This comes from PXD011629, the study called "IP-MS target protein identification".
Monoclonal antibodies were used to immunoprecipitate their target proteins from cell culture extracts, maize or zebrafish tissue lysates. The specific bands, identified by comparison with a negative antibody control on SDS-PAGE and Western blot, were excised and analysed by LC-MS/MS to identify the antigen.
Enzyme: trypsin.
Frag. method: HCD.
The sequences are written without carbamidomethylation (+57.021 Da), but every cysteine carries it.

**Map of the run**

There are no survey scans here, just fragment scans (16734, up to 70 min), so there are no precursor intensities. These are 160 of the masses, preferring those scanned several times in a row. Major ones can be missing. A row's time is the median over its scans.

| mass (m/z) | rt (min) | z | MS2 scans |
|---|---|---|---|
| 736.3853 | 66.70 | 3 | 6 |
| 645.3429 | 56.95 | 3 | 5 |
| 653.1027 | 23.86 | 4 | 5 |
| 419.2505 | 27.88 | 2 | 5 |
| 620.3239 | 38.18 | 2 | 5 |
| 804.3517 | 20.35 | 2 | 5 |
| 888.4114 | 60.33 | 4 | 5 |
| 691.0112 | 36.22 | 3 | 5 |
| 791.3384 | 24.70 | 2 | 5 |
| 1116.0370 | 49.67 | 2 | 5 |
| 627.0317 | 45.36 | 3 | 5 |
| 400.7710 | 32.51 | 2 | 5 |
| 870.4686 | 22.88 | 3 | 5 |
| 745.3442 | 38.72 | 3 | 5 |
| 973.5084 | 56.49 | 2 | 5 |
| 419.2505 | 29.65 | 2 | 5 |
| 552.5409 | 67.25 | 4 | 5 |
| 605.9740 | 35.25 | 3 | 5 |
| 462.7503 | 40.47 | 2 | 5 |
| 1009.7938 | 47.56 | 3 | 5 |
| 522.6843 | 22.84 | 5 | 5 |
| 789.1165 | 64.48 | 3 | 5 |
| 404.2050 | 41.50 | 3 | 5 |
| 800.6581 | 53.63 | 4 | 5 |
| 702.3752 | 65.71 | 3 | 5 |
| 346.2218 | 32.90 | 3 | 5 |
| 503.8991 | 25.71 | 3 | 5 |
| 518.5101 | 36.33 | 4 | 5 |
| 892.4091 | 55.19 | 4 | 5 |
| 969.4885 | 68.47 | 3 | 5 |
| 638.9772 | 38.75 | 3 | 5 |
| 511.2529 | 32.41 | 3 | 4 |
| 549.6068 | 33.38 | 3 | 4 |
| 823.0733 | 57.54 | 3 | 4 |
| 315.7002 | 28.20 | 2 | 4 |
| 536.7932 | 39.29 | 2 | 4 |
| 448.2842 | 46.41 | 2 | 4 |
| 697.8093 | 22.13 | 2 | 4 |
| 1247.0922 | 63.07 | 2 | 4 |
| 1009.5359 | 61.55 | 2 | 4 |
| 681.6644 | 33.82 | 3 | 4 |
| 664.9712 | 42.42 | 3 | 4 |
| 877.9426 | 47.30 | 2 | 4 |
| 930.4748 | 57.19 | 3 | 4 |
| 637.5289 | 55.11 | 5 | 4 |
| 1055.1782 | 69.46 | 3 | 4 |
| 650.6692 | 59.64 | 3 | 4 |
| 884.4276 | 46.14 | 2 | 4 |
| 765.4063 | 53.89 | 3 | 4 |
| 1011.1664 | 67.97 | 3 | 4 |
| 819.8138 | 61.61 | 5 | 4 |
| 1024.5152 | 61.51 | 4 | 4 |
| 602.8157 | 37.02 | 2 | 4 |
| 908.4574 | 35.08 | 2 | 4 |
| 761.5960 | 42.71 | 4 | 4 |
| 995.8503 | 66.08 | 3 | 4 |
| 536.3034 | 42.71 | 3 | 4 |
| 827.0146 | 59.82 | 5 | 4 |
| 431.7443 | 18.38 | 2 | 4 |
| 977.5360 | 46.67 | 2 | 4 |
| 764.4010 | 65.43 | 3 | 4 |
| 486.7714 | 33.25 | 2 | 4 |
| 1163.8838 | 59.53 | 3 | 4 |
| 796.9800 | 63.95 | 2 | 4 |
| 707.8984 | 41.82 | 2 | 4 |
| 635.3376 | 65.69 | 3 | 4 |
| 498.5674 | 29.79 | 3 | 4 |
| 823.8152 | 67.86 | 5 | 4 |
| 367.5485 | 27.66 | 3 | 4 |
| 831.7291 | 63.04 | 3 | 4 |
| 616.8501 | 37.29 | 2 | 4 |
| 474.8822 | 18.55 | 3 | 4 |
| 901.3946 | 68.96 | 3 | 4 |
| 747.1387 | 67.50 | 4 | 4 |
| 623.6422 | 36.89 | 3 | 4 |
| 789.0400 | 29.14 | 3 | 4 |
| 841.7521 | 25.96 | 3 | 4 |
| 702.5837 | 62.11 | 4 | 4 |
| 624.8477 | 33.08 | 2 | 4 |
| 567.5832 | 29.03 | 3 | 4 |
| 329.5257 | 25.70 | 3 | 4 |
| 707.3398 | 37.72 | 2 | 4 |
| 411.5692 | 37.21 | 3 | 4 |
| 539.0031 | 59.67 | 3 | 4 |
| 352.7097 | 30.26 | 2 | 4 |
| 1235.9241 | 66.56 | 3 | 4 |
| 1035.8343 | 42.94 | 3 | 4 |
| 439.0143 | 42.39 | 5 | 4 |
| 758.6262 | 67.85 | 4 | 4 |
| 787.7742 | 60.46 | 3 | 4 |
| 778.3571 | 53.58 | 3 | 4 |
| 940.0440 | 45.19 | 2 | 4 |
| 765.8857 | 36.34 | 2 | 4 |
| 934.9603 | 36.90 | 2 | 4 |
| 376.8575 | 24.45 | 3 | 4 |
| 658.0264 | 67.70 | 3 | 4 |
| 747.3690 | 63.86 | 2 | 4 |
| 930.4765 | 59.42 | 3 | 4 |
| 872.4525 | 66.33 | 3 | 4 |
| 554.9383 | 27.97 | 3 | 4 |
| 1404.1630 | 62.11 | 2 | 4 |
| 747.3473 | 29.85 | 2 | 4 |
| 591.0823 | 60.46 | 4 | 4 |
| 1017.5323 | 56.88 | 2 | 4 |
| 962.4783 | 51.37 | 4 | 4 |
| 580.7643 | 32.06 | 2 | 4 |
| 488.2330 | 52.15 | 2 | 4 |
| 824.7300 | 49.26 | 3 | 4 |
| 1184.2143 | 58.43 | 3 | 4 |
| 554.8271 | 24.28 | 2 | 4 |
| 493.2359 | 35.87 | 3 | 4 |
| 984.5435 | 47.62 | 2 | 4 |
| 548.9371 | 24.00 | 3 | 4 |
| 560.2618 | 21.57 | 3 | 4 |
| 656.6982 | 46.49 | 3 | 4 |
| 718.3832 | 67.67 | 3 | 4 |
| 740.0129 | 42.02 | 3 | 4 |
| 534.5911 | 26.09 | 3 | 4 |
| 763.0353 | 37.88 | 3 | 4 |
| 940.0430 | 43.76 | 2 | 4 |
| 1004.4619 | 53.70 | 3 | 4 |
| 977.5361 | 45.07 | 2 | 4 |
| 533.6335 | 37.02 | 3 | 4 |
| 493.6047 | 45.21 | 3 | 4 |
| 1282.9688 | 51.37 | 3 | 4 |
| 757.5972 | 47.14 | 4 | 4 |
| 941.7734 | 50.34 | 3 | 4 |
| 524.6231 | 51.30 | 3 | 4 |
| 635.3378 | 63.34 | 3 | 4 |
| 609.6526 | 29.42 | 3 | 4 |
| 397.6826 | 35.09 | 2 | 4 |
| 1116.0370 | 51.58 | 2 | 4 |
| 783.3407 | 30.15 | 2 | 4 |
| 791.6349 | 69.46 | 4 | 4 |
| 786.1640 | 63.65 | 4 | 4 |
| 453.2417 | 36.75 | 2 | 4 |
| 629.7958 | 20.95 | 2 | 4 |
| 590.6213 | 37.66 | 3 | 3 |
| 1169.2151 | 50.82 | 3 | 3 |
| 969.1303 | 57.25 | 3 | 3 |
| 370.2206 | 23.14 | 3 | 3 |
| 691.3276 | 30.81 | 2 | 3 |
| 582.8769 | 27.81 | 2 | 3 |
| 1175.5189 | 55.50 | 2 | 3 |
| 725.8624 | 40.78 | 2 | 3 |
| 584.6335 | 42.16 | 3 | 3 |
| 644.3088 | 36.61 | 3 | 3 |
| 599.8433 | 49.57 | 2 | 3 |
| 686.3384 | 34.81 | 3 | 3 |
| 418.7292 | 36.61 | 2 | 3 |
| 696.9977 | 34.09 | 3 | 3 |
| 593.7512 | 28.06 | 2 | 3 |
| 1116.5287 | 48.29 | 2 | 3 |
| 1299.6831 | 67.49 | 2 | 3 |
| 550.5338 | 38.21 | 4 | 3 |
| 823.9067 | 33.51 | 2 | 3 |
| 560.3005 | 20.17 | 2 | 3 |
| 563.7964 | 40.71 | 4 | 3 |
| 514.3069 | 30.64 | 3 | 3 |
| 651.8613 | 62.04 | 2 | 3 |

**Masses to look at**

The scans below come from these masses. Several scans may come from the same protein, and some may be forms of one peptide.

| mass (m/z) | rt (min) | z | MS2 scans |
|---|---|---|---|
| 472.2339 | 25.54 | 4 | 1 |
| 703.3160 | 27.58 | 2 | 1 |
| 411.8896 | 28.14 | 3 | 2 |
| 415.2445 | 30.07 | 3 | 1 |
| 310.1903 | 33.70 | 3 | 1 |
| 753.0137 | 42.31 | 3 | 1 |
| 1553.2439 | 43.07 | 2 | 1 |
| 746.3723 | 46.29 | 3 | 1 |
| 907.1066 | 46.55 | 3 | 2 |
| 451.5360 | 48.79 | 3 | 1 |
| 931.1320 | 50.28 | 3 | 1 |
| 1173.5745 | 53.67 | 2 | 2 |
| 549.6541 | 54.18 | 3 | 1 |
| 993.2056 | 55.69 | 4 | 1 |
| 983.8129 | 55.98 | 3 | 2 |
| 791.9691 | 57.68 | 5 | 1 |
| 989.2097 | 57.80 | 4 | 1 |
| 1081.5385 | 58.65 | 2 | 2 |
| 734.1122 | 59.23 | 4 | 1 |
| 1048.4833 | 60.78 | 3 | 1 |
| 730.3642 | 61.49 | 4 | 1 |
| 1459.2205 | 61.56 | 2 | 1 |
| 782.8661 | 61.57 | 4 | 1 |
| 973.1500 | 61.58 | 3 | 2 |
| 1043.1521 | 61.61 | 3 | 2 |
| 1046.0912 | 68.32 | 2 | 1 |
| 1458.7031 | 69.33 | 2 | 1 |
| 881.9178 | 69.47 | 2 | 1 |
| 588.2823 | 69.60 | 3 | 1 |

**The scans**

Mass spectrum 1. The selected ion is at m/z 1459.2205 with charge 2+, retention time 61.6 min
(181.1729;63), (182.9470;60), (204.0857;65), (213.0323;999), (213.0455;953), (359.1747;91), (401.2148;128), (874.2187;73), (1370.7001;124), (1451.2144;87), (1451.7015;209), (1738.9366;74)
Proposed peptides:
* QMVVLEEEFQNISPEELKMELPER, probability 60%
Source protein: Glia maturation factor gamma (GMFG, O60234, Homo sapiens), if the peptide is right
Fragment assignments:
y3: 401.2148
y11: 1370.7001
b3: 359.1747

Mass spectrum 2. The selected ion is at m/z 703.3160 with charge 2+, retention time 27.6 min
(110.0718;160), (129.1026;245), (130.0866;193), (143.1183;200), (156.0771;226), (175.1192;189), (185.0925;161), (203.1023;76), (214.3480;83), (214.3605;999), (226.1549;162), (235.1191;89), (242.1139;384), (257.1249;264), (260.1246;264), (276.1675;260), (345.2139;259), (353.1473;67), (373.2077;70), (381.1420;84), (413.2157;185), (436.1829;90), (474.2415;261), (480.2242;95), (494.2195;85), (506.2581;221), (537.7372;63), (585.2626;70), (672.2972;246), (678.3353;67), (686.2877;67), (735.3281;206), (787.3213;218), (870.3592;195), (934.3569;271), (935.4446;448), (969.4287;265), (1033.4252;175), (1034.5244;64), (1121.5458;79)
Proposed peptides: unassigned

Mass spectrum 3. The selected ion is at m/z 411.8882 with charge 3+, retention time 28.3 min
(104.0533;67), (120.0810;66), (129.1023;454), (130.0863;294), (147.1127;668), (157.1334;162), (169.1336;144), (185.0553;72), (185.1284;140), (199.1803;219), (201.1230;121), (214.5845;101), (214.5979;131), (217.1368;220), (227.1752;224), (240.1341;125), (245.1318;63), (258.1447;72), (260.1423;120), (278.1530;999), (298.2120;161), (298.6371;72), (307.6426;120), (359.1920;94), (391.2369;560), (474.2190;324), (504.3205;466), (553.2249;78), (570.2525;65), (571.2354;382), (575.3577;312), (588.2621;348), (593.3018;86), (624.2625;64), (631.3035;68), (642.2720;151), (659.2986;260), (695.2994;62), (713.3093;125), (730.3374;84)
Proposed peptides:
* KETDNAAIIMK, probability 99%
Source protein: Glia maturation factor gamma (GMFG, O60234, Homo sapiens)
Fragment assignments:
y1: 147.1127
y2: 278.1530
y3: 391.2369
y4: 504.3205
y5: 575.3577
b2: 258.1447
b3: 359.1920
b4: 474.2190
b5: 588.2621
b6: 659.2986
b7: 730.3374
y1-H2O: 129.1023
y1-NH3: 130.0863
y2-H2O: 260.1423
b2-H2O: 240.1341
b5-H2O: 570.2525
b5-NH3: 571.2354
b6-NH3: 642.2720
b7-NH3: 713.3093
a6: 631.3035
int. AI-CO: 157.1334
int. AI: 185.1284
int. II-CO: 199.1803
int. IM-CO: 217.1368
int. II: 227.1752
int. IM: 245.1318
int. AII: 298.2120
imm(M): 104.0533

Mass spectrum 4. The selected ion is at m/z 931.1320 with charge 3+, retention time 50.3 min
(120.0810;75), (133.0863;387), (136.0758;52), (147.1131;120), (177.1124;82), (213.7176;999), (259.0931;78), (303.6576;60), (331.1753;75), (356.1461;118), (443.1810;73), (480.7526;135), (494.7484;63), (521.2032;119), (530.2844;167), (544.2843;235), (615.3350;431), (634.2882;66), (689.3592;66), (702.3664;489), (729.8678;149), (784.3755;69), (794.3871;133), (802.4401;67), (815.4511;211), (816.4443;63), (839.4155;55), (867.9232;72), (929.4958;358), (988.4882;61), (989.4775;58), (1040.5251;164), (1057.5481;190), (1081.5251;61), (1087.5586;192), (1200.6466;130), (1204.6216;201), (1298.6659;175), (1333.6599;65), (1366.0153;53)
Proposed peptides:
* VDKDRQM[+15.9949]VVLEEEFQNISPEELK, probability 99%
Source protein: Glia maturation factor gamma (GMFG, O60234, Homo sapiens)
Fragment assignments:
y1: 147.1131
y5: 615.3350
y6: 702.3664
y7: 815.4511
y8: 929.4958
y9: 1057.5481
y10: 1204.6216
y11: 1333.6599
b8: 988.4882
b8++: 494.7484
b9: 1087.5586
b9++: 544.2843
b10: 1200.6466
b12++: 729.8678
b13++: 794.3871
b14++: 867.9232
y9-NH3: 1040.5251
int. EE: 259.0931
int. PEE: 356.1461
int. SPEE: 443.1810
imm(F): 120.0810

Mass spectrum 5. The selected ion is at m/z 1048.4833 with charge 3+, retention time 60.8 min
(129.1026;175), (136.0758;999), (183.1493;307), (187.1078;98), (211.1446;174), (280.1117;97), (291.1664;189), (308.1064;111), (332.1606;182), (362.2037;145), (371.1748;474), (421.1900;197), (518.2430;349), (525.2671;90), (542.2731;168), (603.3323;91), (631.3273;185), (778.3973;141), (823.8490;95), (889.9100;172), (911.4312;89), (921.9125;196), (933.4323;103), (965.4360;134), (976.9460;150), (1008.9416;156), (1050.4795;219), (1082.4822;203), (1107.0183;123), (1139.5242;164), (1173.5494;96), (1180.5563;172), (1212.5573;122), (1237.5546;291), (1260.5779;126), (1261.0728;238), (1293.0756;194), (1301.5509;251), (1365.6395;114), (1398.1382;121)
Proposed peptides:
* VSYPLCFIFSSPVGCKPEQQM[+15.9949]M[+15.9949]YAGSK, probability 90%
Source protein: Glia maturation factor gamma (GMFG, O60234, Homo sapiens) (or a close relative)
Fragment assignments:
y3: 291.1664
y4: 362.2037
y5: 525.2671
y11: 1301.5509
y14++: 823.8490
y16++: 921.9125
y17++: 965.4360
y18++: 1008.9416
y19++: 1082.4822
y21++: 1212.5573
b2: 187.1078
y1-H2O: 129.1026
y11-CH4SO: 1237.5546
y12-CH4SO: 1365.6395
y16-CH4SO++: 889.9100
y17-CH4SO++: 933.4323
y18-CH4SO++: 976.9460
y19-CH4SO++: 1050.4795
y21-CH4SO++: 1180.5563
b3-H2O: 332.1606
int. PLC: 371.1748
int. LCF: 421.1900
int. PLCF: 518.2430
int. PVGCK: 542.2731
int. PLCFI: 631.3273
int. PLCFIF: 778.3973
imm(Y): 136.0758

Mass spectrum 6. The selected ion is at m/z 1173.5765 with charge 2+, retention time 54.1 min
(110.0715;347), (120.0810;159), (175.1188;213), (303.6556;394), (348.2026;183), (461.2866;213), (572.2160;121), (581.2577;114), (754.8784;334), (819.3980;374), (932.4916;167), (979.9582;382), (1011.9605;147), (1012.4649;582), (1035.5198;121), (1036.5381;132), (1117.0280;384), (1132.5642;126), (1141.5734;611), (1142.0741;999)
Proposed peptides:
* IPIHNEDITYDELVLM[+15.9949]MQR, probability 60%
* IPIHNEDITYDELVLMM[+15.9949]QR, probability 30%
Source protein: Protein TFG (TFG, Q92734, Homo sapiens)
Fragment assignments for the first candidate:
y1: 175.1188
y4: 581.2577
y8: 1035.5198
y16++: 1011.9605
y18++: 1117.0280
b4: 461.2866
b7: 819.3980
b8: 932.4916
y9-H2O: 1132.5642
prec-CH4SO++: 1141.5734
int. PIH: 348.2026
imm(H): 110.0715
prec-CH4SO++ iso1: 1142.0741

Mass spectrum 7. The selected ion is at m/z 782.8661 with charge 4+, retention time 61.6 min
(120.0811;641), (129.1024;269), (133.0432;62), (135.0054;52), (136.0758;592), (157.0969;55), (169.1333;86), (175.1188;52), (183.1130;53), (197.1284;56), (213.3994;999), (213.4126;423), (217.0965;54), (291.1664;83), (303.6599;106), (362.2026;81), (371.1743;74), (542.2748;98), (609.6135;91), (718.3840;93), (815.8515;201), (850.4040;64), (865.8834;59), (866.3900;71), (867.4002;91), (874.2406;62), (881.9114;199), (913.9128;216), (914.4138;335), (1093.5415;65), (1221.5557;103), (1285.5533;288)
Proposed peptides:
* VSYPLCFIFSSPVGCKPEQQM[+15.9949]MYAGSK via the M+1 peak, probability 35%
* VSYPLCFIFSSPVGCKPEQQMM[+15.9949]YAGSK via the M+1 peak, probability 25%
Source protein: Glia maturation factor gamma (GMFG, O60234, Homo sapiens) (or a close relative), if the peptide is right
Fragment assignments for the first candidate:
y3: 291.1664
y4: 362.2026
y11: 1285.5533
y14++: 815.8515
y16++: 913.9128
y16+++: 609.6135
b7: 867.4002
y1-H2O: 129.1024
y11-CH4SO: 1221.5557
y16-CH4SO++: 881.9114
int. PLC: 371.1743
int. PVGCK: 542.2748
imm(F): 120.0811
imm(C(cam)): 133.0432
imm(Y): 136.0758
y16++ iso1: 914.4138

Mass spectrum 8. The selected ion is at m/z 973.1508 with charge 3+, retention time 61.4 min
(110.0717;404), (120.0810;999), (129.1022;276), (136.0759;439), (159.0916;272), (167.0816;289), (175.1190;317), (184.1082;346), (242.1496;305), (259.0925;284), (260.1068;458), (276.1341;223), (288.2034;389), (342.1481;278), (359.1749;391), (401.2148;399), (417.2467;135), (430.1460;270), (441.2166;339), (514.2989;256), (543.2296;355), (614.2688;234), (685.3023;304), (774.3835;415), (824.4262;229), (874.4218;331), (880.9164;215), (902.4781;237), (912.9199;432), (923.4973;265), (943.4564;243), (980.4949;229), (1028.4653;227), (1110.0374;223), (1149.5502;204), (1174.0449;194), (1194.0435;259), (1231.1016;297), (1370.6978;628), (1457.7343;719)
Proposed peptides:
* QMVVLEEEFQNISPEELKMELPER, probability 90%
Source protein: Glia maturation factor gamma (GMFG, O60234, Homo sapiens)
Fragment assignments:
y1: 175.1190
y3: 401.2148
y4: 514.2989
y6: 774.3835
y7: 902.4781
y11: 1370.6978
y12: 1457.7343
y16++: 980.4949
b2: 260.1068
b3: 359.1749
b3-NH3: 342.1481
b4-NH3: 441.2166
int. EE: 259.0925
int. FQ: 276.1341
imm(F): 120.0810

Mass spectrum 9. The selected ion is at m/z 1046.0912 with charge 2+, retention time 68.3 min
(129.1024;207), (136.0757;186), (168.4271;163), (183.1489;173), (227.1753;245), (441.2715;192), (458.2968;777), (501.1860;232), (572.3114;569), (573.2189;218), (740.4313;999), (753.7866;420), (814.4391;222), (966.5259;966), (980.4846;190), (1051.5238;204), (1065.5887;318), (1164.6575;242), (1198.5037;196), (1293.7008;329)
Proposed peptides:
* ILIMDVIEVVPEPGQPLTK, probability 90%
Source protein: Cleavage and polyadenylation specificity factor subunit 1 (CPSF1, Q10570, Homo sapiens)
Fragment assignments:
y4: 458.2968
y7: 740.4313
y9: 966.5259
y10: 1065.5887
y11: 1164.6575
y12: 1293.7008
b2: 227.1753
y1-H2O: 129.1024
y4-NH3: 441.2715

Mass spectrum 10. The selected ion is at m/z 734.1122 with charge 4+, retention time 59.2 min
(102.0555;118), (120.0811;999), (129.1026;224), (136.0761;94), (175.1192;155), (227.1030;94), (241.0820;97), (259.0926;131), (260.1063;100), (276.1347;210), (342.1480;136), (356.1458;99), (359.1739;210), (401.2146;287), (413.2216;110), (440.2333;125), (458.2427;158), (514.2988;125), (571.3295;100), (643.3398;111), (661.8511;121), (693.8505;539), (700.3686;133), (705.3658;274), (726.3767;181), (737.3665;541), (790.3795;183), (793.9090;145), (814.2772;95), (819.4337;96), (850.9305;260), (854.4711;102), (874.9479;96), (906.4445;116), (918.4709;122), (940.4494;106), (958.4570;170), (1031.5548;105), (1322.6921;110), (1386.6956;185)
Relative to scan 8, this peptide measures about 15.99 Da heavier. Shared peaks include that scan's b2, b3, y1, y3 and y4. Moved by the same mass: scan 8's y6 to 790.3795, y7 to 918.4709, y11 to 1386.6956.
Proposed peptides:
* QMVVLEEEFQNISPEELKM[+15.9949]ELPER, probability 99%
Source protein: Glia maturation factor gamma (GMFG, O60234, Homo sapiens)
Fragment assignments:
y1: 175.1192
y3: 401.2146
y4: 514.2988
y5: 643.3398
y6: 790.3795
y7: 918.4709
y8: 1031.5548
y11: 1386.6956
y11++: 693.8505
y12++: 737.3665
y13++: 793.9090
y14++: 850.9305
b2: 260.1063
b3: 359.1739
b4: 458.2427
b5: 571.3295
b6: 700.3686
b8: 958.4570
y6-CH4SO: 726.3767
y7-CH4SO: 854.4711
y11-CH4SO: 1322.6921
y11-CH4SO++: 661.8511
y12-CH4SO++: 705.3658
y15-NH3++: 906.4445
b3-NH3: 342.1480
b4-H2O: 440.2333
b8-H2O: 940.4494
int. PE: 227.1030
int. EE-H2O: 241.0820
int. EE: 259.0926
int. FQ: 276.1347
int. PEE: 356.1458
imm(E): 102.0555
imm(F): 120.0811

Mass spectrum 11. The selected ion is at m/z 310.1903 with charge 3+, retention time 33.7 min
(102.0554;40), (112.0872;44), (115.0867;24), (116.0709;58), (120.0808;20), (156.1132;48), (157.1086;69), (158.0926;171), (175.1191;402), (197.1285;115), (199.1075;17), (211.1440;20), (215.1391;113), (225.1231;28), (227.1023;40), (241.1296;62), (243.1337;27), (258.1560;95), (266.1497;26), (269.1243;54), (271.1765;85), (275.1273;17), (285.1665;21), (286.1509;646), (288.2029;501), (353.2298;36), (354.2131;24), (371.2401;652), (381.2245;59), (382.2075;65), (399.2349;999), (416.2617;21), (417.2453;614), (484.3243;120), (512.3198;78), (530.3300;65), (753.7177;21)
Proposed peptides:
* RELIELR, probability 99%
Source protein: Protein TFG (TFG, Q92734, Homo sapiens) (or a close relative)
Fragment assignments:
y1: 175.1191
y2: 288.2029
y3: 417.2453
y4: 530.3300
b2: 286.1509
b3: 399.2349
b4: 512.3198
y1-H2O: 157.1086
y1-NH3: 158.0926
y2-NH3: 271.1765
b2-NH3: 269.1243
b3-H2O: 381.2245
b3-NH3: 382.2075
a2: 258.1560
a3: 371.2401
a4: 484.3243
int. EL-CO: 215.1391
int. EL-H2O: 225.1231
int. EL: 243.1337
imm(E): 102.0554
imm(R-NH3): 112.0872

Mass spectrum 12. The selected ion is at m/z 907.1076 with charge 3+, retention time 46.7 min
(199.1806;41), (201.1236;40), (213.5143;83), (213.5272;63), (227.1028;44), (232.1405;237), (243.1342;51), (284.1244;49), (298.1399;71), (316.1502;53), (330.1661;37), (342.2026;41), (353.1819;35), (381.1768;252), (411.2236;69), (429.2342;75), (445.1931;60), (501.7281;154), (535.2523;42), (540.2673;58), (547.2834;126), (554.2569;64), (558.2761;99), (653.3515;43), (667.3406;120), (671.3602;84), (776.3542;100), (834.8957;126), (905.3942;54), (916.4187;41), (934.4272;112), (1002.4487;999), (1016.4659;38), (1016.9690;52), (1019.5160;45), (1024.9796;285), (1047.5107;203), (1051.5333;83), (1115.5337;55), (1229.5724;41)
Proposed peptides:
* LLDSLEPPGEPGPSTNIPENDTVDGR, probability 90%
Source protein: Protein TFG (TFG, Q92734, Homo sapiens)
Fragment assignments:
y2: 232.1405
y5: 547.2834
y7: 776.3542
y8: 905.3942
y9: 1002.4487
y9++: 501.7281
y10: 1115.5337
y10++: 558.2761
y11: 1229.5724
y16++: 834.8957
y20++: 1024.9796
b3: 342.2026
b4: 429.2342
b6: 671.3602
b10: 1051.5333
y20-NH3++: 1016.4659
b4-H2O: 411.2236
b6-H2O: 653.3515
a2: 199.1806
int. SL: 201.1236
int. EP: 227.1028
int. LE: 243.1342
int. PGE: 284.1244
int. LDS-H2O: 298.1399
int. LDS: 316.1502
int. SLE: 330.1661
int. EPPG: 381.1768
int. DSLE: 445.1931
int. PPGEPG: 535.2523
int. PGPSTN: 554.2569
y20-NH3++ iso1: 1016.9690

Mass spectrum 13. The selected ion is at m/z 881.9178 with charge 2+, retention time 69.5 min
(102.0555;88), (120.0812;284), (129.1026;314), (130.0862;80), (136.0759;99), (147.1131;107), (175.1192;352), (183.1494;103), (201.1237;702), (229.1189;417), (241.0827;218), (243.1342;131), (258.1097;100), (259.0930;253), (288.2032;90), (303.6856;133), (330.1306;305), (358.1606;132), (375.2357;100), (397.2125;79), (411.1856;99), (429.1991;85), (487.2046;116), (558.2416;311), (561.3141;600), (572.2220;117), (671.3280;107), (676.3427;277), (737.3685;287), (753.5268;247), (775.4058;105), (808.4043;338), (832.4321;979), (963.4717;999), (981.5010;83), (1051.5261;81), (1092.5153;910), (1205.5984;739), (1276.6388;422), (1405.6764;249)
Proposed peptides:
* DLEEALEMGVDWSLR, probability 99%
Source protein: RNA-splicing ligase RtcB homolog (RTCB, Q9Y3I0, Homo sapiens)
Fragment assignments:
y1: 175.1192
y2: 288.2032
y3: 375.2357
y4: 561.3141
y5: 676.3427
y6: 775.4058
y7: 832.4321
y8: 963.4717
y9: 1092.5153
y10: 1205.5984
y11: 1276.6388
y12: 1405.6764
b2: 229.1189
b3: 358.1606
b4: 487.2046
b5: 558.2416
b6: 671.3280
a2: 201.1237
int. EE-H2O: 241.0827
int. LE: 243.1342
int. EE: 259.0930
int. EEA: 330.1306
imm(E): 102.0555

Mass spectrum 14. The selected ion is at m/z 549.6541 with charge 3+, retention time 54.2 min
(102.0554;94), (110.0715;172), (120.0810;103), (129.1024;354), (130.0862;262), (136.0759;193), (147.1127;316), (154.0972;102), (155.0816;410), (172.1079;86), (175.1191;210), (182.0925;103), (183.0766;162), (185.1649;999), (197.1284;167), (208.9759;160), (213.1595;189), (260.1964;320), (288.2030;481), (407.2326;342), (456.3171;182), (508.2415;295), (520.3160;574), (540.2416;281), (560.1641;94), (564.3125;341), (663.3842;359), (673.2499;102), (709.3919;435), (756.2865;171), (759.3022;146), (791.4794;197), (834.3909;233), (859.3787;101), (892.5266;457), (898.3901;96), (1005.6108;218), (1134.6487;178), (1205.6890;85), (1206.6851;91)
Proposed peptides:
* LVQTAELTKVFEIR, probability 99%
Source protein: Glia maturation factor gamma (GMFG, O60234, Homo sapiens) (or a close relative)
Fragment assignments:
y1: 175.1191
y2: 288.2030
y4: 564.3125
y5: 663.3842
y6: 791.4794
y7: 892.5266
y8: 1005.6108
y9: 1134.6487
y10: 1205.6890
b2: 213.1595
y12-NH3++: 709.3919
a2: 185.1649
imm(E): 102.0554
imm(F): 120.0810
y10 iso1: 1206.6851

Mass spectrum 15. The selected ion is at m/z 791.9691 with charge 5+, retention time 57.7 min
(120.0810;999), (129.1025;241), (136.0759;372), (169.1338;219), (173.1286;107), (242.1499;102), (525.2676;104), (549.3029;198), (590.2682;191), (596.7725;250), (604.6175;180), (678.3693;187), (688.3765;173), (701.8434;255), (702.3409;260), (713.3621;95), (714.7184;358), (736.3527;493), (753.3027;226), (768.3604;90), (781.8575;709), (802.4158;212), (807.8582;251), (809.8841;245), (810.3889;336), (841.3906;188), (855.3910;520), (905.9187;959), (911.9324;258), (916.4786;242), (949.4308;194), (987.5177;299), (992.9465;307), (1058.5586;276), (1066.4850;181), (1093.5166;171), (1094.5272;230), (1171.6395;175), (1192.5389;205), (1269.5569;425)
Proposed peptides:
* YVHDDGRVSYPLCFIFSSPVGCKPEQQMMYAGSK via the M+2 peak, probability 90%
Source protein: Glia maturation factor gamma (GMFG, O60234, Homo sapiens)
Fragment assignments:
y5: 525.2676
y11: 1269.5569
y14++: 807.8582
y16++: 905.9187
y17++: 949.4308
y18++: 992.9465
y19++: 1066.4850
b10: 1192.5389
b10++: 596.7725
b12++: 701.8434
b13++: 781.8575
b14++: 855.3910
b15++: 911.9324
y1-H2O: 129.1025
imm(F): 120.0810
imm(Y): 136.0759
b12++ iso1: 702.3409

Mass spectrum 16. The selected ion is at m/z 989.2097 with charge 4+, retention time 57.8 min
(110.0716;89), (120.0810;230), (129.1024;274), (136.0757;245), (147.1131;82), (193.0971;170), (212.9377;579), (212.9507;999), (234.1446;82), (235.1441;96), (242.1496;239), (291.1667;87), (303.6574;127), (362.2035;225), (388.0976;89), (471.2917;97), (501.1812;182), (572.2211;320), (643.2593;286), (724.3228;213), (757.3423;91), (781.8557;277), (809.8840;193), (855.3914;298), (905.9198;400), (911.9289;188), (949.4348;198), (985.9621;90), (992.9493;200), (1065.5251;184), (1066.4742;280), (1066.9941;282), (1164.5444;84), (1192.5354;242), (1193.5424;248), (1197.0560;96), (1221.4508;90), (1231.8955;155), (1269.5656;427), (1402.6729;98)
Proposed peptides:
* YVHDDGRVSYPLCFIFSSPVGCKPEQQMMYAGSK, probability 90%
Source protein: Glia maturation factor gamma (GMFG, O60234, Homo sapiens)
Fragment assignments:
y1: 147.1131
y2: 234.1446
y3: 291.1667
y4: 362.2035
y11: 1269.5656
y16++: 905.9198
y17++: 949.4348
y18++: 992.9493
y19++: 1066.4742
b10: 1192.5354
b12: 1402.6729
b13++: 781.8557
b14++: 855.3914
b15++: 911.9289
y1-H2O: 129.1024
a2: 235.1441
a10: 1164.5444
imm(H): 110.0716
imm(F): 120.0810
imm(Y): 136.0757
b10 iso1: 1193.5424

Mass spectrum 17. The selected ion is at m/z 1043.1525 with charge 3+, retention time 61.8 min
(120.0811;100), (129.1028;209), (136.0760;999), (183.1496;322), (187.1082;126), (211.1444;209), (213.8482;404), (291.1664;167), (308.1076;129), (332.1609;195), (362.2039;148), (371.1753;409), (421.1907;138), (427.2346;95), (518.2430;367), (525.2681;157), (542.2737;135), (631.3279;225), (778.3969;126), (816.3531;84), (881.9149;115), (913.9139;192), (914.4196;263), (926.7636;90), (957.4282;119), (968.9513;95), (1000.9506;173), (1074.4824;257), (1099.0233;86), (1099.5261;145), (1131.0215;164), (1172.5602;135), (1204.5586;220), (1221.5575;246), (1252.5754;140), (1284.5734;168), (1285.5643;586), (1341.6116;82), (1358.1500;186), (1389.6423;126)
Relative to scan 5, this peptide measures about 15.99 Da lighter. The peaks in common include that scan's b2, y3, y4 and y5. Moved by the same mass, divided by the ion's charge: that scan's y11 to 1285.5643, y16++ to 913.9139, y17++ to 957.4282, y18++ to 1000.9506, y19++ to 1074.4824.
Proposed peptides:
* VSYPLCFIFSSPVGCKPEQQM[+15.9949]MYAGSK, probability 65%
* VSYPLCFIFSSPVGCKPEQQMM[+15.9949]YAGSK, probability 35%
Source protein: Glia maturation factor gamma (GMFG, O60234, Homo sapiens) (or a close relative)
Fragment assignments for the first candidate:
y3: 291.1664
y4: 362.2039
y5: 525.2681
y11: 1285.5643
y16++: 913.9139
y17++: 957.4282
y18++: 1000.9506
y19++: 1074.4824
y20++: 1131.0215
y21++: 1204.5586
y22++: 1284.5734
y24++: 1389.6423
y24+++: 926.7636
b2: 187.1082
b19++: 1099.0233
y1-H2O: 129.1028
y11-CH4SO: 1221.5575
y16-CH4SO++: 881.9149
y18-CH4SO++: 968.9513
y21-CH4SO++: 1172.5602
y22-CH4SO++: 1252.5754
b3-H2O: 332.1609
int. PL-CO: 183.1496
int. PL: 211.1444
int. CF: 308.1076
int. PLC: 371.1753
int. LCF: 421.1907
int. PLCF: 518.2430
int. PVGCK: 542.2737
int. PLCFI: 631.3279
int. PLCFIF: 778.3969
imm(F): 120.0811
imm(Y): 136.0760
y16++ iso1: 914.4196
b19++ iso1: 1099.5261

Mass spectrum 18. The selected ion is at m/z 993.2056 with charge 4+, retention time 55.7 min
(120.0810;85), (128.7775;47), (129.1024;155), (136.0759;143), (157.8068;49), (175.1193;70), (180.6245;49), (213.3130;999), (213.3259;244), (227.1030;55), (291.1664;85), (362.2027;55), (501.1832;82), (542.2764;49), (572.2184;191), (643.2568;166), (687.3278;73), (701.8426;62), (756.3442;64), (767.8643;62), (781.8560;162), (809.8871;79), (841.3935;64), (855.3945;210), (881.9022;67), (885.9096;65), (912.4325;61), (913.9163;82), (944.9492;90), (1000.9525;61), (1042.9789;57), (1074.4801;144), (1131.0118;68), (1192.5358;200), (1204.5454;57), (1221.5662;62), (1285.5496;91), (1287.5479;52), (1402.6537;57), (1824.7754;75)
Against scan 16, the neutral mass is about 15.98 Da heavier. The peaks in common include scan 16's b10, b12, b13++, b14++, y3 and y4. Moved by the same mass, divided by the ion's charge: that scan's y11 to 1285.5496, y16++ to 913.9163, y18++ to 1000.9525, y19++ to 1074.4801.
Proposed peptides:
* YVHDDGRVSYPLCFIFSSPVGCKPEQQM[+15.9949]MYAGSK, probability 50%
* YVHDDGRVSYPLCFIFSSPVGCKPEQQMM[+15.9949]YAGSK, probability 40%
Source protein: Glia maturation factor gamma (GMFG, O60234, Homo sapiens)
Fragment assignments for the first candidate:
y3: 291.1664
y4: 362.2027
y11: 1285.5496
y16++: 913.9163
y18++: 1000.9525
y19++: 1074.4801
y20++: 1131.0118
y21++: 1204.5454
b10: 1192.5358
b12: 1402.6537
b12++: 701.8426
b13++: 781.8560
b14++: 855.3945
y1-H2O: 129.1024
int. PVGCK: 542.2764
imm(F): 120.0810
imm(Y): 136.0759

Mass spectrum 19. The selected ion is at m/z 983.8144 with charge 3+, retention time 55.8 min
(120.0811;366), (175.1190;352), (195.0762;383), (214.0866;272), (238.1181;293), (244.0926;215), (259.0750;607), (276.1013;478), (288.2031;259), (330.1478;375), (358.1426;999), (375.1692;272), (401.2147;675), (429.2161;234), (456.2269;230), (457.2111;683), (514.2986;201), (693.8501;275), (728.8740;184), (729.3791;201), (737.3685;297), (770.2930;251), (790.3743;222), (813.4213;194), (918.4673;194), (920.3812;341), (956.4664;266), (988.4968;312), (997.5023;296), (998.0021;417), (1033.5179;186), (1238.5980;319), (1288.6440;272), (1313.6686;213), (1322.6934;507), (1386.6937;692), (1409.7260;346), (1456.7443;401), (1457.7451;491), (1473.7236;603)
Against scan 10, the neutral mass is about 16.00 Da heavier. Shared peaks include that scan's y1, y3, y4, y6, y7, y11, y11++ and y12++. Shifted by that mass: that scan's b2 to 276.1013, b3 to 375.1692.
Proposed peptides:
* QM[+15.9949]VVLEEEFQNISPEELKM[+15.9949]ELPER, probability 90%
Source protein: Glia maturation factor gamma (GMFG, O60234, Homo sapiens)
Fragment assignments:
y1: 175.1190
y3: 401.2147
y4: 514.2986
y6: 790.3743
y7: 918.4673
y11: 1386.6937
y11++: 693.8501
y12: 1473.7236
y12++: 737.3685
y16++: 988.4968
y20++: 1238.5980
b2: 276.1013
b3: 375.1692
y11-CH4SO: 1322.6934
y12-CH4SO: 1409.7260
b2-NH3: 259.0750
b3-NH3: 358.1426
b4-H2O: 456.2269
b4-NH3: 457.2111
imm(F): 120.0811

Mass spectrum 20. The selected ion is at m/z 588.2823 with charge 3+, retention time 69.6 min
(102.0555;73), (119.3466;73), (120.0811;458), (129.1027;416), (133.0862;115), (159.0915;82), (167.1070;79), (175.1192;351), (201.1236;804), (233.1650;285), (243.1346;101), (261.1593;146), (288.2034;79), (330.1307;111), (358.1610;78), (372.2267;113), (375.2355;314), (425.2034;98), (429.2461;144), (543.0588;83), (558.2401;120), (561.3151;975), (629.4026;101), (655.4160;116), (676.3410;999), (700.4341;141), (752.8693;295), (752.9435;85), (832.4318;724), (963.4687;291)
Same neutral mass as scan 13, at another charge and at about the same time. The peaks in common include scan 13's b5, y1, y2, y3, y4, y5, y7 and y8.
Proposed peptides:
* DLEEALEMGVDWSLR, probability 99%
Source protein: RNA-splicing ligase RtcB homolog (RTCB, Q9Y3I0, Homo sapiens)
Fragment assignments:
y1: 175.1192
y2: 288.2034
y3: 375.2355
y4: 561.3151
y5: 676.3410
y7: 832.4318
y8: 963.4687
b3: 358.1610
b5: 558.2401
a2: 201.1236
int. LE: 243.1346
int. EEA: 330.1307
imm(E): 102.0555
imm(W): 159.0915

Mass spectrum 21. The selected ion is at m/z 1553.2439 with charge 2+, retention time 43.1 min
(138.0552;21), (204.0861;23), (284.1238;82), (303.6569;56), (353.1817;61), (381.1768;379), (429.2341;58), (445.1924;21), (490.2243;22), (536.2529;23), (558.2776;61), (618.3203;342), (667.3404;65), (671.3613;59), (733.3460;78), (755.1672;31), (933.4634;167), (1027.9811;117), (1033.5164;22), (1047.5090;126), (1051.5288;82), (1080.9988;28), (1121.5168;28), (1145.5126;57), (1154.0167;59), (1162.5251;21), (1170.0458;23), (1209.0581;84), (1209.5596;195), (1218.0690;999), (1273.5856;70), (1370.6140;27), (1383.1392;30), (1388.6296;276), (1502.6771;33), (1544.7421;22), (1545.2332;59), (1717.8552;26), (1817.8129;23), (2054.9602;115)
Against scan 12, the neutral mass is about 386.17 Da heavier. Recurring here: scan 12's b4, b6 and b10. Shifted by that mass, divided by the ion's charge: scan 12's y2 to 618.3203 (y5 here), y5 to 933.4634 (y8 here), y7 to 1162.5251 (y10 here), y9 to 1388.6296 (y12 here), y16++ to 1027.9811 (y19++ here).
Proposed peptides:
* LLDSLEPPGEPGPSTNIPENDTVDGREEK, probability 90%
Source protein: Protein TFG (TFG, Q92734, Homo sapiens)
Fragment assignments:
y5: 618.3203
y6: 733.3460
y8: 933.4634
y10: 1162.5251
y12: 1388.6296
y19: 2054.9602
y19++: 1027.9811
y23++: 1218.0690
b4: 429.2341
b6: 671.3613
b10: 1051.5288
b17: 1717.8552
y10-NH3: 1145.5126
y12-H2O: 1370.6140
y23-H2O++: 1209.0581
y23-NH3++: 1209.5596
b10-H2O: 1033.5164
prec-NH3++: 1544.7421
int. PGE: 284.1238
int. EPPG: 381.1768
int. DSLE: 445.1924
prec-NH3++ iso1: 1545.2332

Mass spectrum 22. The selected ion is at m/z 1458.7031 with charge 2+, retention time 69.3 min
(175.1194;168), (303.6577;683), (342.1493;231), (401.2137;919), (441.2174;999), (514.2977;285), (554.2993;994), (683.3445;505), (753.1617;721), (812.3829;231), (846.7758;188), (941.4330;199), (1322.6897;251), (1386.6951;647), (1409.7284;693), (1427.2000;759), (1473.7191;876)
Relative to scan 10, the neutral mass is about 17.03 Da lighter. Recurring here: scan 10's y1, y3, y4 and y11. Shifted by that mass: that scan's b3 to 342.1493, b4 to 441.2174, b5 to 554.2993, b6 to 683.3445, b8 to 941.4330.
Proposed peptides:
* [-17.0265]-QMVVLEEEFQNISPEELKM[+15.9949]ELPER, probability 90%
Source protein: Glia maturation factor gamma (GMFG, O60234, Homo sapiens)
Fragment assignments:
y1: 175.1194
y3: 401.2137
y4: 514.2977
y11: 1386.6951
y12: 1473.7191
b3: 342.1493
b4: 441.2174
b5: 554.2993
b6: 683.3445
b7: 812.3829
b8: 941.4330
y11-CH4SO: 1322.6897
y12-CH4SO: 1409.7284

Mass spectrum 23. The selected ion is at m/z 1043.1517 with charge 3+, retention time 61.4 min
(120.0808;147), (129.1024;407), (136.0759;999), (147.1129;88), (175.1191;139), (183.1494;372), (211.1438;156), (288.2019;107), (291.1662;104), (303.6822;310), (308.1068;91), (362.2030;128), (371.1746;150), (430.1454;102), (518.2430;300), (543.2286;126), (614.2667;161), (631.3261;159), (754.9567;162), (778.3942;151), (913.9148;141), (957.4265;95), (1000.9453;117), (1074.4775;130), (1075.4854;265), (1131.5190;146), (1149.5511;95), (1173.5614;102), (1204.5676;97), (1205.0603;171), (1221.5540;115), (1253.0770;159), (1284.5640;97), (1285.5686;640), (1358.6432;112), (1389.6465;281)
Relative to scan 5, the neutral mass is about 15.99 Da lighter. Shared peaks include that scan's y3 and y4. Moved by the same mass, divided by the ion's charge: that scan's y11 to 1285.5686, y16++ to 913.9148, y17++ to 957.4265, y18++ to 1000.9453, y19++ to 1074.4775.
Proposed peptides:
* VSYPLCFIFSSPVGCKPEQQM[+15.9949]MYAGSK, probability 55%
* VSYPLCFIFSSPVGCKPEQQMM[+15.9949]YAGSK, probability 30%
Source protein: Glia maturation factor gamma (GMFG, O60234, Homo sapiens) (or a close relative)
Fragment assignments for the first candidate:
y1: 147.1129
y3: 291.1662
y4: 362.2030
y11: 1285.5686
y16++: 913.9148
y17++: 957.4265
y18++: 1000.9453
y19++: 1074.4775
y21++: 1204.5676
y22++: 1284.5640
y24++: 1389.6465
y1-H2O: 129.1024
y11-CH4SO: 1221.5540
int. PL-CO: 183.1494
int. PL: 211.1438
int. CF: 308.1068
int. PLC: 371.1746
int. PLCF: 518.2430
int. PLCFI: 631.3261
int. PLCFIF: 778.3942
imm(F): 120.0808
imm(Y): 136.0759
y21++ iso1: 1205.0603

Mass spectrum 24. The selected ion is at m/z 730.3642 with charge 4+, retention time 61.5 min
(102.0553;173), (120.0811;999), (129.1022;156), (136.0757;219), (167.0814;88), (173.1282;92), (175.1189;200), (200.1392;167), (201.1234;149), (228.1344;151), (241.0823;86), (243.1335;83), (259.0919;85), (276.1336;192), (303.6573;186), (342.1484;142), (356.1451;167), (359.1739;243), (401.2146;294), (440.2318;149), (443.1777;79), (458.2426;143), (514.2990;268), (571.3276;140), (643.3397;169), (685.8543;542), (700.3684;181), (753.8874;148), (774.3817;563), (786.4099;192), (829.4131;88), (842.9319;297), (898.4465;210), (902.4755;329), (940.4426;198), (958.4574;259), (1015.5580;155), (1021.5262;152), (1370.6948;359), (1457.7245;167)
Proposed peptides:
* QMVVLEEEFQNISPEELKMELPER via the M+1 peak, probability 99%
Source protein: Glia maturation factor gamma (GMFG, O60234, Homo sapiens)
Fragment assignments:
y1: 175.1189
y3: 401.2146
y4: 514.2990
y5: 643.3397
y6: 774.3817
y7: 902.4755
y8: 1015.5580
y11: 1370.6948
y11++: 685.8543
y12: 1457.7245
y14++: 842.9319
b3: 359.1739
b4: 458.2426
b5: 571.3276
b6: 700.3684
b7: 829.4131
b8: 958.4574
y15-NH3++: 898.4465
b3-NH3: 342.1484
b4-H2O: 440.2318
b8-H2O: 940.4426
int. IS-CO: 173.1282
int. NI-CO: 200.1392
int. IS: 201.1234
int. NI: 228.1344
int. EE-H2O: 241.0823
int. LE: 243.1335
int. EE: 259.0919
int. FQ: 276.1336
int. PEE: 356.1451
int. SPEE: 443.1777
imm(E): 102.0553
imm(F): 120.0811

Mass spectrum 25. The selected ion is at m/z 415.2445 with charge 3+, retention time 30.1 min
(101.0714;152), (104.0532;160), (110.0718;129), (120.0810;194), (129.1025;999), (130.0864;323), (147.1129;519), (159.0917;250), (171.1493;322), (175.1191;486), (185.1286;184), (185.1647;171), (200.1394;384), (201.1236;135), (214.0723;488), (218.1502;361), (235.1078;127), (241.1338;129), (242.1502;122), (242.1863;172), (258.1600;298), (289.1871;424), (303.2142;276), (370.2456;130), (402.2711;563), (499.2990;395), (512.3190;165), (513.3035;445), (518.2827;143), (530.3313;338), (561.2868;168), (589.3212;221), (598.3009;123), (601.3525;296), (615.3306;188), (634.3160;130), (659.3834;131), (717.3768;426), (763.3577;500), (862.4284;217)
Proposed peptides:
* LKQMNVQLAAK, probability 99%
Source protein: Voltage-gated hydrogen channel 1 (HVCN1, Q96D96, Homo sapiens)
Fragment assignments:
y1: 147.1129
y2: 218.1502
y3: 289.1871
y4: 402.2711
y5: 530.3313
b2: 242.1863
b3: 370.2456
b5: 615.3306
y1-H2O: 129.1025
y1-NH3: 130.0864
y2-H2O: 200.1394
y2-NH3: 201.1236
y5-NH3: 513.3035
b5-NH3: 598.3009
imm(Q): 101.0714
imm(M): 104.0532

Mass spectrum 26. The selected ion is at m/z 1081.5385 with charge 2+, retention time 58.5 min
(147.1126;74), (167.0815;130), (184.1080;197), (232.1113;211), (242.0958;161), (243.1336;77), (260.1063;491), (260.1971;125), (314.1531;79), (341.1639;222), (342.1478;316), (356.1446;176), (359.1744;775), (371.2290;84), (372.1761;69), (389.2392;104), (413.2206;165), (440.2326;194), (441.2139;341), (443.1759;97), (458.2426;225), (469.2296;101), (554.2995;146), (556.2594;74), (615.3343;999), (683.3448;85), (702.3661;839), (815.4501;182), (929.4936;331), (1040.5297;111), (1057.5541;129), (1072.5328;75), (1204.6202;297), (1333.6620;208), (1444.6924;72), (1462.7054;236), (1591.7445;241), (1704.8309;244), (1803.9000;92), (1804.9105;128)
Relative to scan 8, this peptide measures about 755.37 Da lighter. Shared peaks include that scan's b2 and b3. Shifted by that mass: that scan's y7 to 147.1126 (y1 here), y11 to 615.3343 (y5 here), y12 to 702.3661 (y6 here).
Proposed peptides:
* QMVVLEEEFQNISPEELK, probability 99%
Source protein: Glia maturation factor gamma (GMFG, O60234, Homo sapiens)
Fragment assignments:
y1: 147.1126
y2: 260.1971
y3: 389.2392
y5: 615.3343
y6: 702.3661
y7: 815.4501
y8: 929.4936
y9: 1057.5541
y10: 1204.6202
y11: 1333.6620
y12: 1462.7054
y13: 1591.7445
y14: 1704.8309
y15: 1803.9000
b2: 260.1063
b3: 359.1744
b4: 458.2426
y3-H2O: 371.2290
y9-NH3: 1040.5297
y12-H2O: 1444.6924
b2-H2O: 242.0958
b3-H2O: 341.1639
b3-NH3: 342.1478
b4-H2O: 440.2326
b4-NH3: 441.2139
b5-NH3: 554.2995
b6-NH3: 683.3448
a2: 232.1113
prec-H2O++: 1072.5328
int. LE: 243.1336
int. PEE: 356.1446
int. LEE: 372.1761
int. SPEE: 443.1759
int. PEEL: 469.2296
y15 iso1: 1804.9105

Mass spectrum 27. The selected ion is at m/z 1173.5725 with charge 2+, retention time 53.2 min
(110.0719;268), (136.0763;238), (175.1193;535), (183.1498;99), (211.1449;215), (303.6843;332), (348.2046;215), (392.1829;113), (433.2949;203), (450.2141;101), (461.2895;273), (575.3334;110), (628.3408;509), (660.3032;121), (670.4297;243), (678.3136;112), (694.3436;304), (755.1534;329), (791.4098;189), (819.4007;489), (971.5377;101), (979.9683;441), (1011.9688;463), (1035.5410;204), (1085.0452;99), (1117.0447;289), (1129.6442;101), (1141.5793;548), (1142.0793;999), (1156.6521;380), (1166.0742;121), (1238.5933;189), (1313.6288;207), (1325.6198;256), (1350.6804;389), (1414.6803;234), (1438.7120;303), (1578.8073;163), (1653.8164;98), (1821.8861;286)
Proposed peptides:
* IPIHNEDITYDELVLMM[+15.9949]QR, probability 90%
* IPIHNEDITYDELVLM[+15.9949]MQR, probability 10%
Source protein: Protein TFG (TFG, Q92734, Homo sapiens)
Fragment assignments for the first candidate:
y1: 175.1193
y3: 450.2141
y5: 694.3436
y8: 1035.5410
y10: 1313.6288
y11: 1414.6803
y16++: 1011.9688
y18++: 1117.0447
b2: 211.1449
b4: 461.2895
b5: 575.3334
b7: 819.4007
y8-CH4SO: 971.5377
y11-CH4SO: 1350.6804
y15-CH4SO: 1821.8861
y16-CH4SO++: 979.9683
y18-CH4SO++: 1085.0452
a2: 183.1498
a4: 433.2949
a7: 791.4098
prec-CH4SO++: 1141.5793
int. PIH: 348.2046
imm(H): 110.0719
imm(Y): 136.0763
prec-CH4SO++ iso1: 1142.0793

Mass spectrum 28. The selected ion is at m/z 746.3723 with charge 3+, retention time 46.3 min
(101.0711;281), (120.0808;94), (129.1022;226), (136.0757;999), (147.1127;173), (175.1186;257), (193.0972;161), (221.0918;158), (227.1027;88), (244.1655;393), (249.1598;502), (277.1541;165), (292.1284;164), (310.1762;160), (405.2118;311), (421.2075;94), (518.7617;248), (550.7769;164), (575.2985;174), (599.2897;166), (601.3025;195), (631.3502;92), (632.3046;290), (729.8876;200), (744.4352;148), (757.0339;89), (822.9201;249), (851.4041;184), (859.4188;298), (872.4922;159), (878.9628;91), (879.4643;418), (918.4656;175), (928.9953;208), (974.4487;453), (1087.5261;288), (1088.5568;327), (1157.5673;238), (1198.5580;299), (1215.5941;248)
Proposed peptides: none found

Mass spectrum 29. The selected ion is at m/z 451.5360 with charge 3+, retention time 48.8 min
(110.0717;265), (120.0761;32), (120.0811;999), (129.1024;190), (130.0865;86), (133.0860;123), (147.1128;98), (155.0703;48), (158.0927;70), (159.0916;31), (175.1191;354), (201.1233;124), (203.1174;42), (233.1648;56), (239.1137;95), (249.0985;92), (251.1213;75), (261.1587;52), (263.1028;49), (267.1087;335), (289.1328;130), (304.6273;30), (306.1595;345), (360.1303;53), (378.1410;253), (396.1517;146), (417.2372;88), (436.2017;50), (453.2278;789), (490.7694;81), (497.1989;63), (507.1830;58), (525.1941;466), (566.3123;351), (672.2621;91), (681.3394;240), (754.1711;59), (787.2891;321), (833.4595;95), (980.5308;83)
Proposed peptides:
* HEEEFDLFMR, probability 99%
Source protein: SWI/SNF-related matrix-associated actin-dependent regulator of chromatin subfamily A member 4 (SMARCA4, P51532, Homo sapiens)
Fragment assignments:
y1: 175.1191
y2: 306.1595
y3: 453.2278
y4: 566.3123
y5: 681.3394
b2: 267.1087
b3: 396.1517
b4: 525.1941
b4++: 263.1028
b5: 672.2621
b6: 787.2891
y1-NH3: 158.0927
y2-NH3: 289.1328
y3-NH3: 436.2017
b2-H2O: 249.0985
b3-H2O: 378.1410
b4-H2O: 507.1830
a2: 239.1137
a4: 497.1989
int. LF-CO: 233.1648
int. LF: 261.1587
imm(H): 110.0717
imm(F): 120.0811

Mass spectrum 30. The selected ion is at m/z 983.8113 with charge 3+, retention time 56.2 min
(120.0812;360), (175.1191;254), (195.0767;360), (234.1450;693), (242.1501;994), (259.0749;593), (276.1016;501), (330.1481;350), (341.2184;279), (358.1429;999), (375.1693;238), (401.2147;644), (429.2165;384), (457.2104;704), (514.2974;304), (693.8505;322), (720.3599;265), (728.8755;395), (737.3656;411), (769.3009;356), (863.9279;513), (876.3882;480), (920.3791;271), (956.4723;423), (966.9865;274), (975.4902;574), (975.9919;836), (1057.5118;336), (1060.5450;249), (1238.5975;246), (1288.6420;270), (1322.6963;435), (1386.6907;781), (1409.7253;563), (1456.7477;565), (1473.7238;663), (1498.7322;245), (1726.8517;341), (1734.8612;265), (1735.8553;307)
Same precursor as scan 19 and at about the same time. Recurring here: scan 19's y1, y3, y4, y11, y11++, y12, y12++ and y20++.
Proposed peptides:
* QM[+15.9949]VVLEEEFQNISPEELKM[+15.9949]ELPER, probability 90%
Source protein: Glia maturation factor gamma (GMFG, O60234, Homo sapiens)
Fragment assignments:
y1: 175.1191
y3: 401.2147
y4: 514.2974
y11: 1386.6907
y11++: 693.8505
y12: 1473.7238
y12++: 737.3656
y20++: 1238.5975
b2: 276.1016
b3: 375.1693
y11-CH4SO: 1322.6963
y12-CH4SO: 1409.7253
b2-NH3: 259.0749
b3-NH3: 358.1429
b4-NH3: 457.2104
b9-CH4SO: 1057.5118
imm(F): 120.0812

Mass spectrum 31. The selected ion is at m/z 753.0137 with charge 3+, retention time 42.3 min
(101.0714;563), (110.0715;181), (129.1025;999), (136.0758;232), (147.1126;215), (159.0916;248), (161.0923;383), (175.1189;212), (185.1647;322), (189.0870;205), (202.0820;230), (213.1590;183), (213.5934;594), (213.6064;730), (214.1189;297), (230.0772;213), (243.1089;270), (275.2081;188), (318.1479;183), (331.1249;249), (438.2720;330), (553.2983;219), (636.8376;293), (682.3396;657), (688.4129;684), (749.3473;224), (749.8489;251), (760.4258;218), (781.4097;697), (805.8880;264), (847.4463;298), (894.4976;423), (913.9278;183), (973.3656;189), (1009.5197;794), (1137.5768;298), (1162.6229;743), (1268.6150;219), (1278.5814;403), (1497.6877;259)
Proposed peptides:
* TSQNSELNNMQDLVEDYKK via the M+1 peak, probability 90%
Source protein: Keratin, type II cytoskeletal 2 epidermal (KRT2, P35908, Homo sapiens) (or a close relative), a common contaminant
Fragment assignments:
y1: 147.1126
y2: 275.2081
y3: 438.2720
y4: 553.2983
y5: 682.3396
y6: 781.4097
y7: 894.4976
y8: 1009.5197
y9: 1137.5768
y10: 1268.6150
b2: 189.0870
y1-H2O: 129.1025
a2: 161.0923
int. NSE: 331.1249
imm(Q): 101.0714
imm(Y): 136.0758

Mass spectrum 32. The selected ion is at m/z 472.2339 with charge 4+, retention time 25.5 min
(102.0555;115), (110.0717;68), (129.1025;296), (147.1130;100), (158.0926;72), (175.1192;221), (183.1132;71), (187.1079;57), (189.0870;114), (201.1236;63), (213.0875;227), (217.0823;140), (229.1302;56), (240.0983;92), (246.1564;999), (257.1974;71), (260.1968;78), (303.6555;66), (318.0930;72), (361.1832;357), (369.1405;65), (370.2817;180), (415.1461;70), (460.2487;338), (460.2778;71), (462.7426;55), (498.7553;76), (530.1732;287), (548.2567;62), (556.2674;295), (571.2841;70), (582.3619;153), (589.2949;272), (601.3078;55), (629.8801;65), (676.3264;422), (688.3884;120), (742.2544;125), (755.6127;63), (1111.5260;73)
Proposed peptides:
* KKIPDPDSDDVSEVDAR, probability 99%
Source protein: SWI/SNF-related matrix-associated actin-dependent regulator of chromatin subfamily A member 4 (SMARCA4, P51532, Homo sapiens)
Fragment assignments:
y1: 175.1192
y2: 246.1564
y3: 361.1832
y4: 460.2487
y5: 589.2949
y6: 676.3264
b2: 257.1974
b2++: 129.1025
b3: 370.2817
b5: 582.3619
b9++: 498.7553
b10: 1111.5260
b10++: 556.2674
y1-NH3: 158.0926
y2-NH3: 229.1302
y5-H2O: 571.2841
int. VS: 187.1079
int. SE-CO: 189.0870
int. PD: 213.0875
int. SE: 217.0823
int. DSD: 318.0930
int. DPDS: 415.1461
int. PDSDD: 530.1732
imm(E): 102.0555

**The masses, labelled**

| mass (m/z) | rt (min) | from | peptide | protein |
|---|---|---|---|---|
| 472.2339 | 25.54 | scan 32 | KKIPDPDSDDVSEVDAR | SMARCA4 |
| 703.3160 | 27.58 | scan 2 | unknown | - |
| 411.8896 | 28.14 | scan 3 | KETDNAAIIMK | GMFG |
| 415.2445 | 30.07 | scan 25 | LKQMNVQLAAK | HVCN1 |
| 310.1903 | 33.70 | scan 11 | RELIELR | TFG (or a close relative) |
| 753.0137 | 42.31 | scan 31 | TSQNSELNNMQDLVEDYKK via the M+1 peak | KRT2 of Homo sapiens (or a close relative), a contaminant |
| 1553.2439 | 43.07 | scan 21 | LLDSLEPPGEPGPSTNIPENDTVDGREEK | TFG |
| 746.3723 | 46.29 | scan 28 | unknown | - |
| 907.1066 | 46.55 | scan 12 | LLDSLEPPGEPGPSTNIPENDTVDGR | TFG |
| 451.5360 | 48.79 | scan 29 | HEEEFDLFMR | SMARCA4 |
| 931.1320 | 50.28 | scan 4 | VDKDRQM[+15.9949]VVLEEEFQNISPEELK | GMFG |
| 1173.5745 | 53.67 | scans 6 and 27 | IPIHNEDITYDELVLMM[+15.9949]QR (site uncertain) | TFG |
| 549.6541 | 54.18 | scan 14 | LVQTAELTKVFEIR | GMFG (or a close relative) |
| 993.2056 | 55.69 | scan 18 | YVHDDGRVSYPLCFIFSSPVGCKPEQQM[+15.9949]MYAGSK (site uncertain) | GMFG |
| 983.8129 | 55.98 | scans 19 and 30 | QM[+15.9949]VVLEEEFQNISPEELKM[+15.9949]ELPER | GMFG |
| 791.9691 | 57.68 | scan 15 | YVHDDGRVSYPLCFIFSSPVGCKPEQQMMYAGSK via the M+2 peak | GMFG |
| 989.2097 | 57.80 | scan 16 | YVHDDGRVSYPLCFIFSSPVGCKPEQQMMYAGSK | GMFG |
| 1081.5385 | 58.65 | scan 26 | QMVVLEEEFQNISPEELK | GMFG |
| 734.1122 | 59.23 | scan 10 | QMVVLEEEFQNISPEELKM[+15.9949]ELPER | GMFG |
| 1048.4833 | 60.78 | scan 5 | VSYPLCFIFSSPVGCKPEQQM[+15.9949]M[+15.9949]YAGSK | GMFG (or a close relative) |
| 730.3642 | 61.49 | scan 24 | QMVVLEEEFQNISPEELKMELPER via the M+1 peak | GMFG |
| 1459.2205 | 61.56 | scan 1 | QMVVLEEEFQNISPEELKMELPER (uncertain) | GMFG, if the peptide is right |
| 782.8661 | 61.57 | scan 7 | VSYPLCFIFSSPVGCKPEQQM[+15.9949]MYAGSK via the M+1 peak (only a guess) | GMFG (or a close relative), if the peptide is right |
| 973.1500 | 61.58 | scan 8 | QMVVLEEEFQNISPEELKMELPER | GMFG |
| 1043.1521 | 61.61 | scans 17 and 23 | VSYPLCFIFSSPVGCKPEQQM[+15.9949]MYAGSK (site uncertain) | GMFG (or a close relative) |
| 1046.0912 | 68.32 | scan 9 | ILIMDVIEVVPEPGQPLTK | CPSF1 |
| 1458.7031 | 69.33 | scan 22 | [-17.0265]-QMVVLEEEFQNISPEELKM[+15.9949]ELPER | GMFG |
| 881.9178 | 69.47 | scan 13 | DLEEALEMGVDWSLR | RTCB |
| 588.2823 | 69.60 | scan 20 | DLEEALEMGVDWSLR | RTCB |

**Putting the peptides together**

- Scans 3, 4, 5, 8, 10, 14, 15, 16, 17, 18, 19, 22, 23, 24, 26 and 30: 7 peptides of Glia maturation factor gamma (GMFG, O60234, Homo sapiens). These scans cover residues 25-64, 75-108 and 111-124 of its 142 residues. 2 of the peptides could also come from a close relative. Scans 1 and 7 may belong here too.
- Scans 6, 11, 12, 21 and 27: 4 peptides of Protein TFG (TFG, Q92734, Homo sapiens). These scans cover residues 24-42, 107-113 and 119-147 of its 400 residues. 1 of the peptides could also come from a close relative.
- Scans 29 and 32: 2 peptides of SWI/SNF-related matrix-associated actin-dependent regulator of chromatin subfamily A member 4 (SMARCA4, P51532, Homo sapiens). These scans cover residues 688-704 and 1309-1318 of its 1647 residues.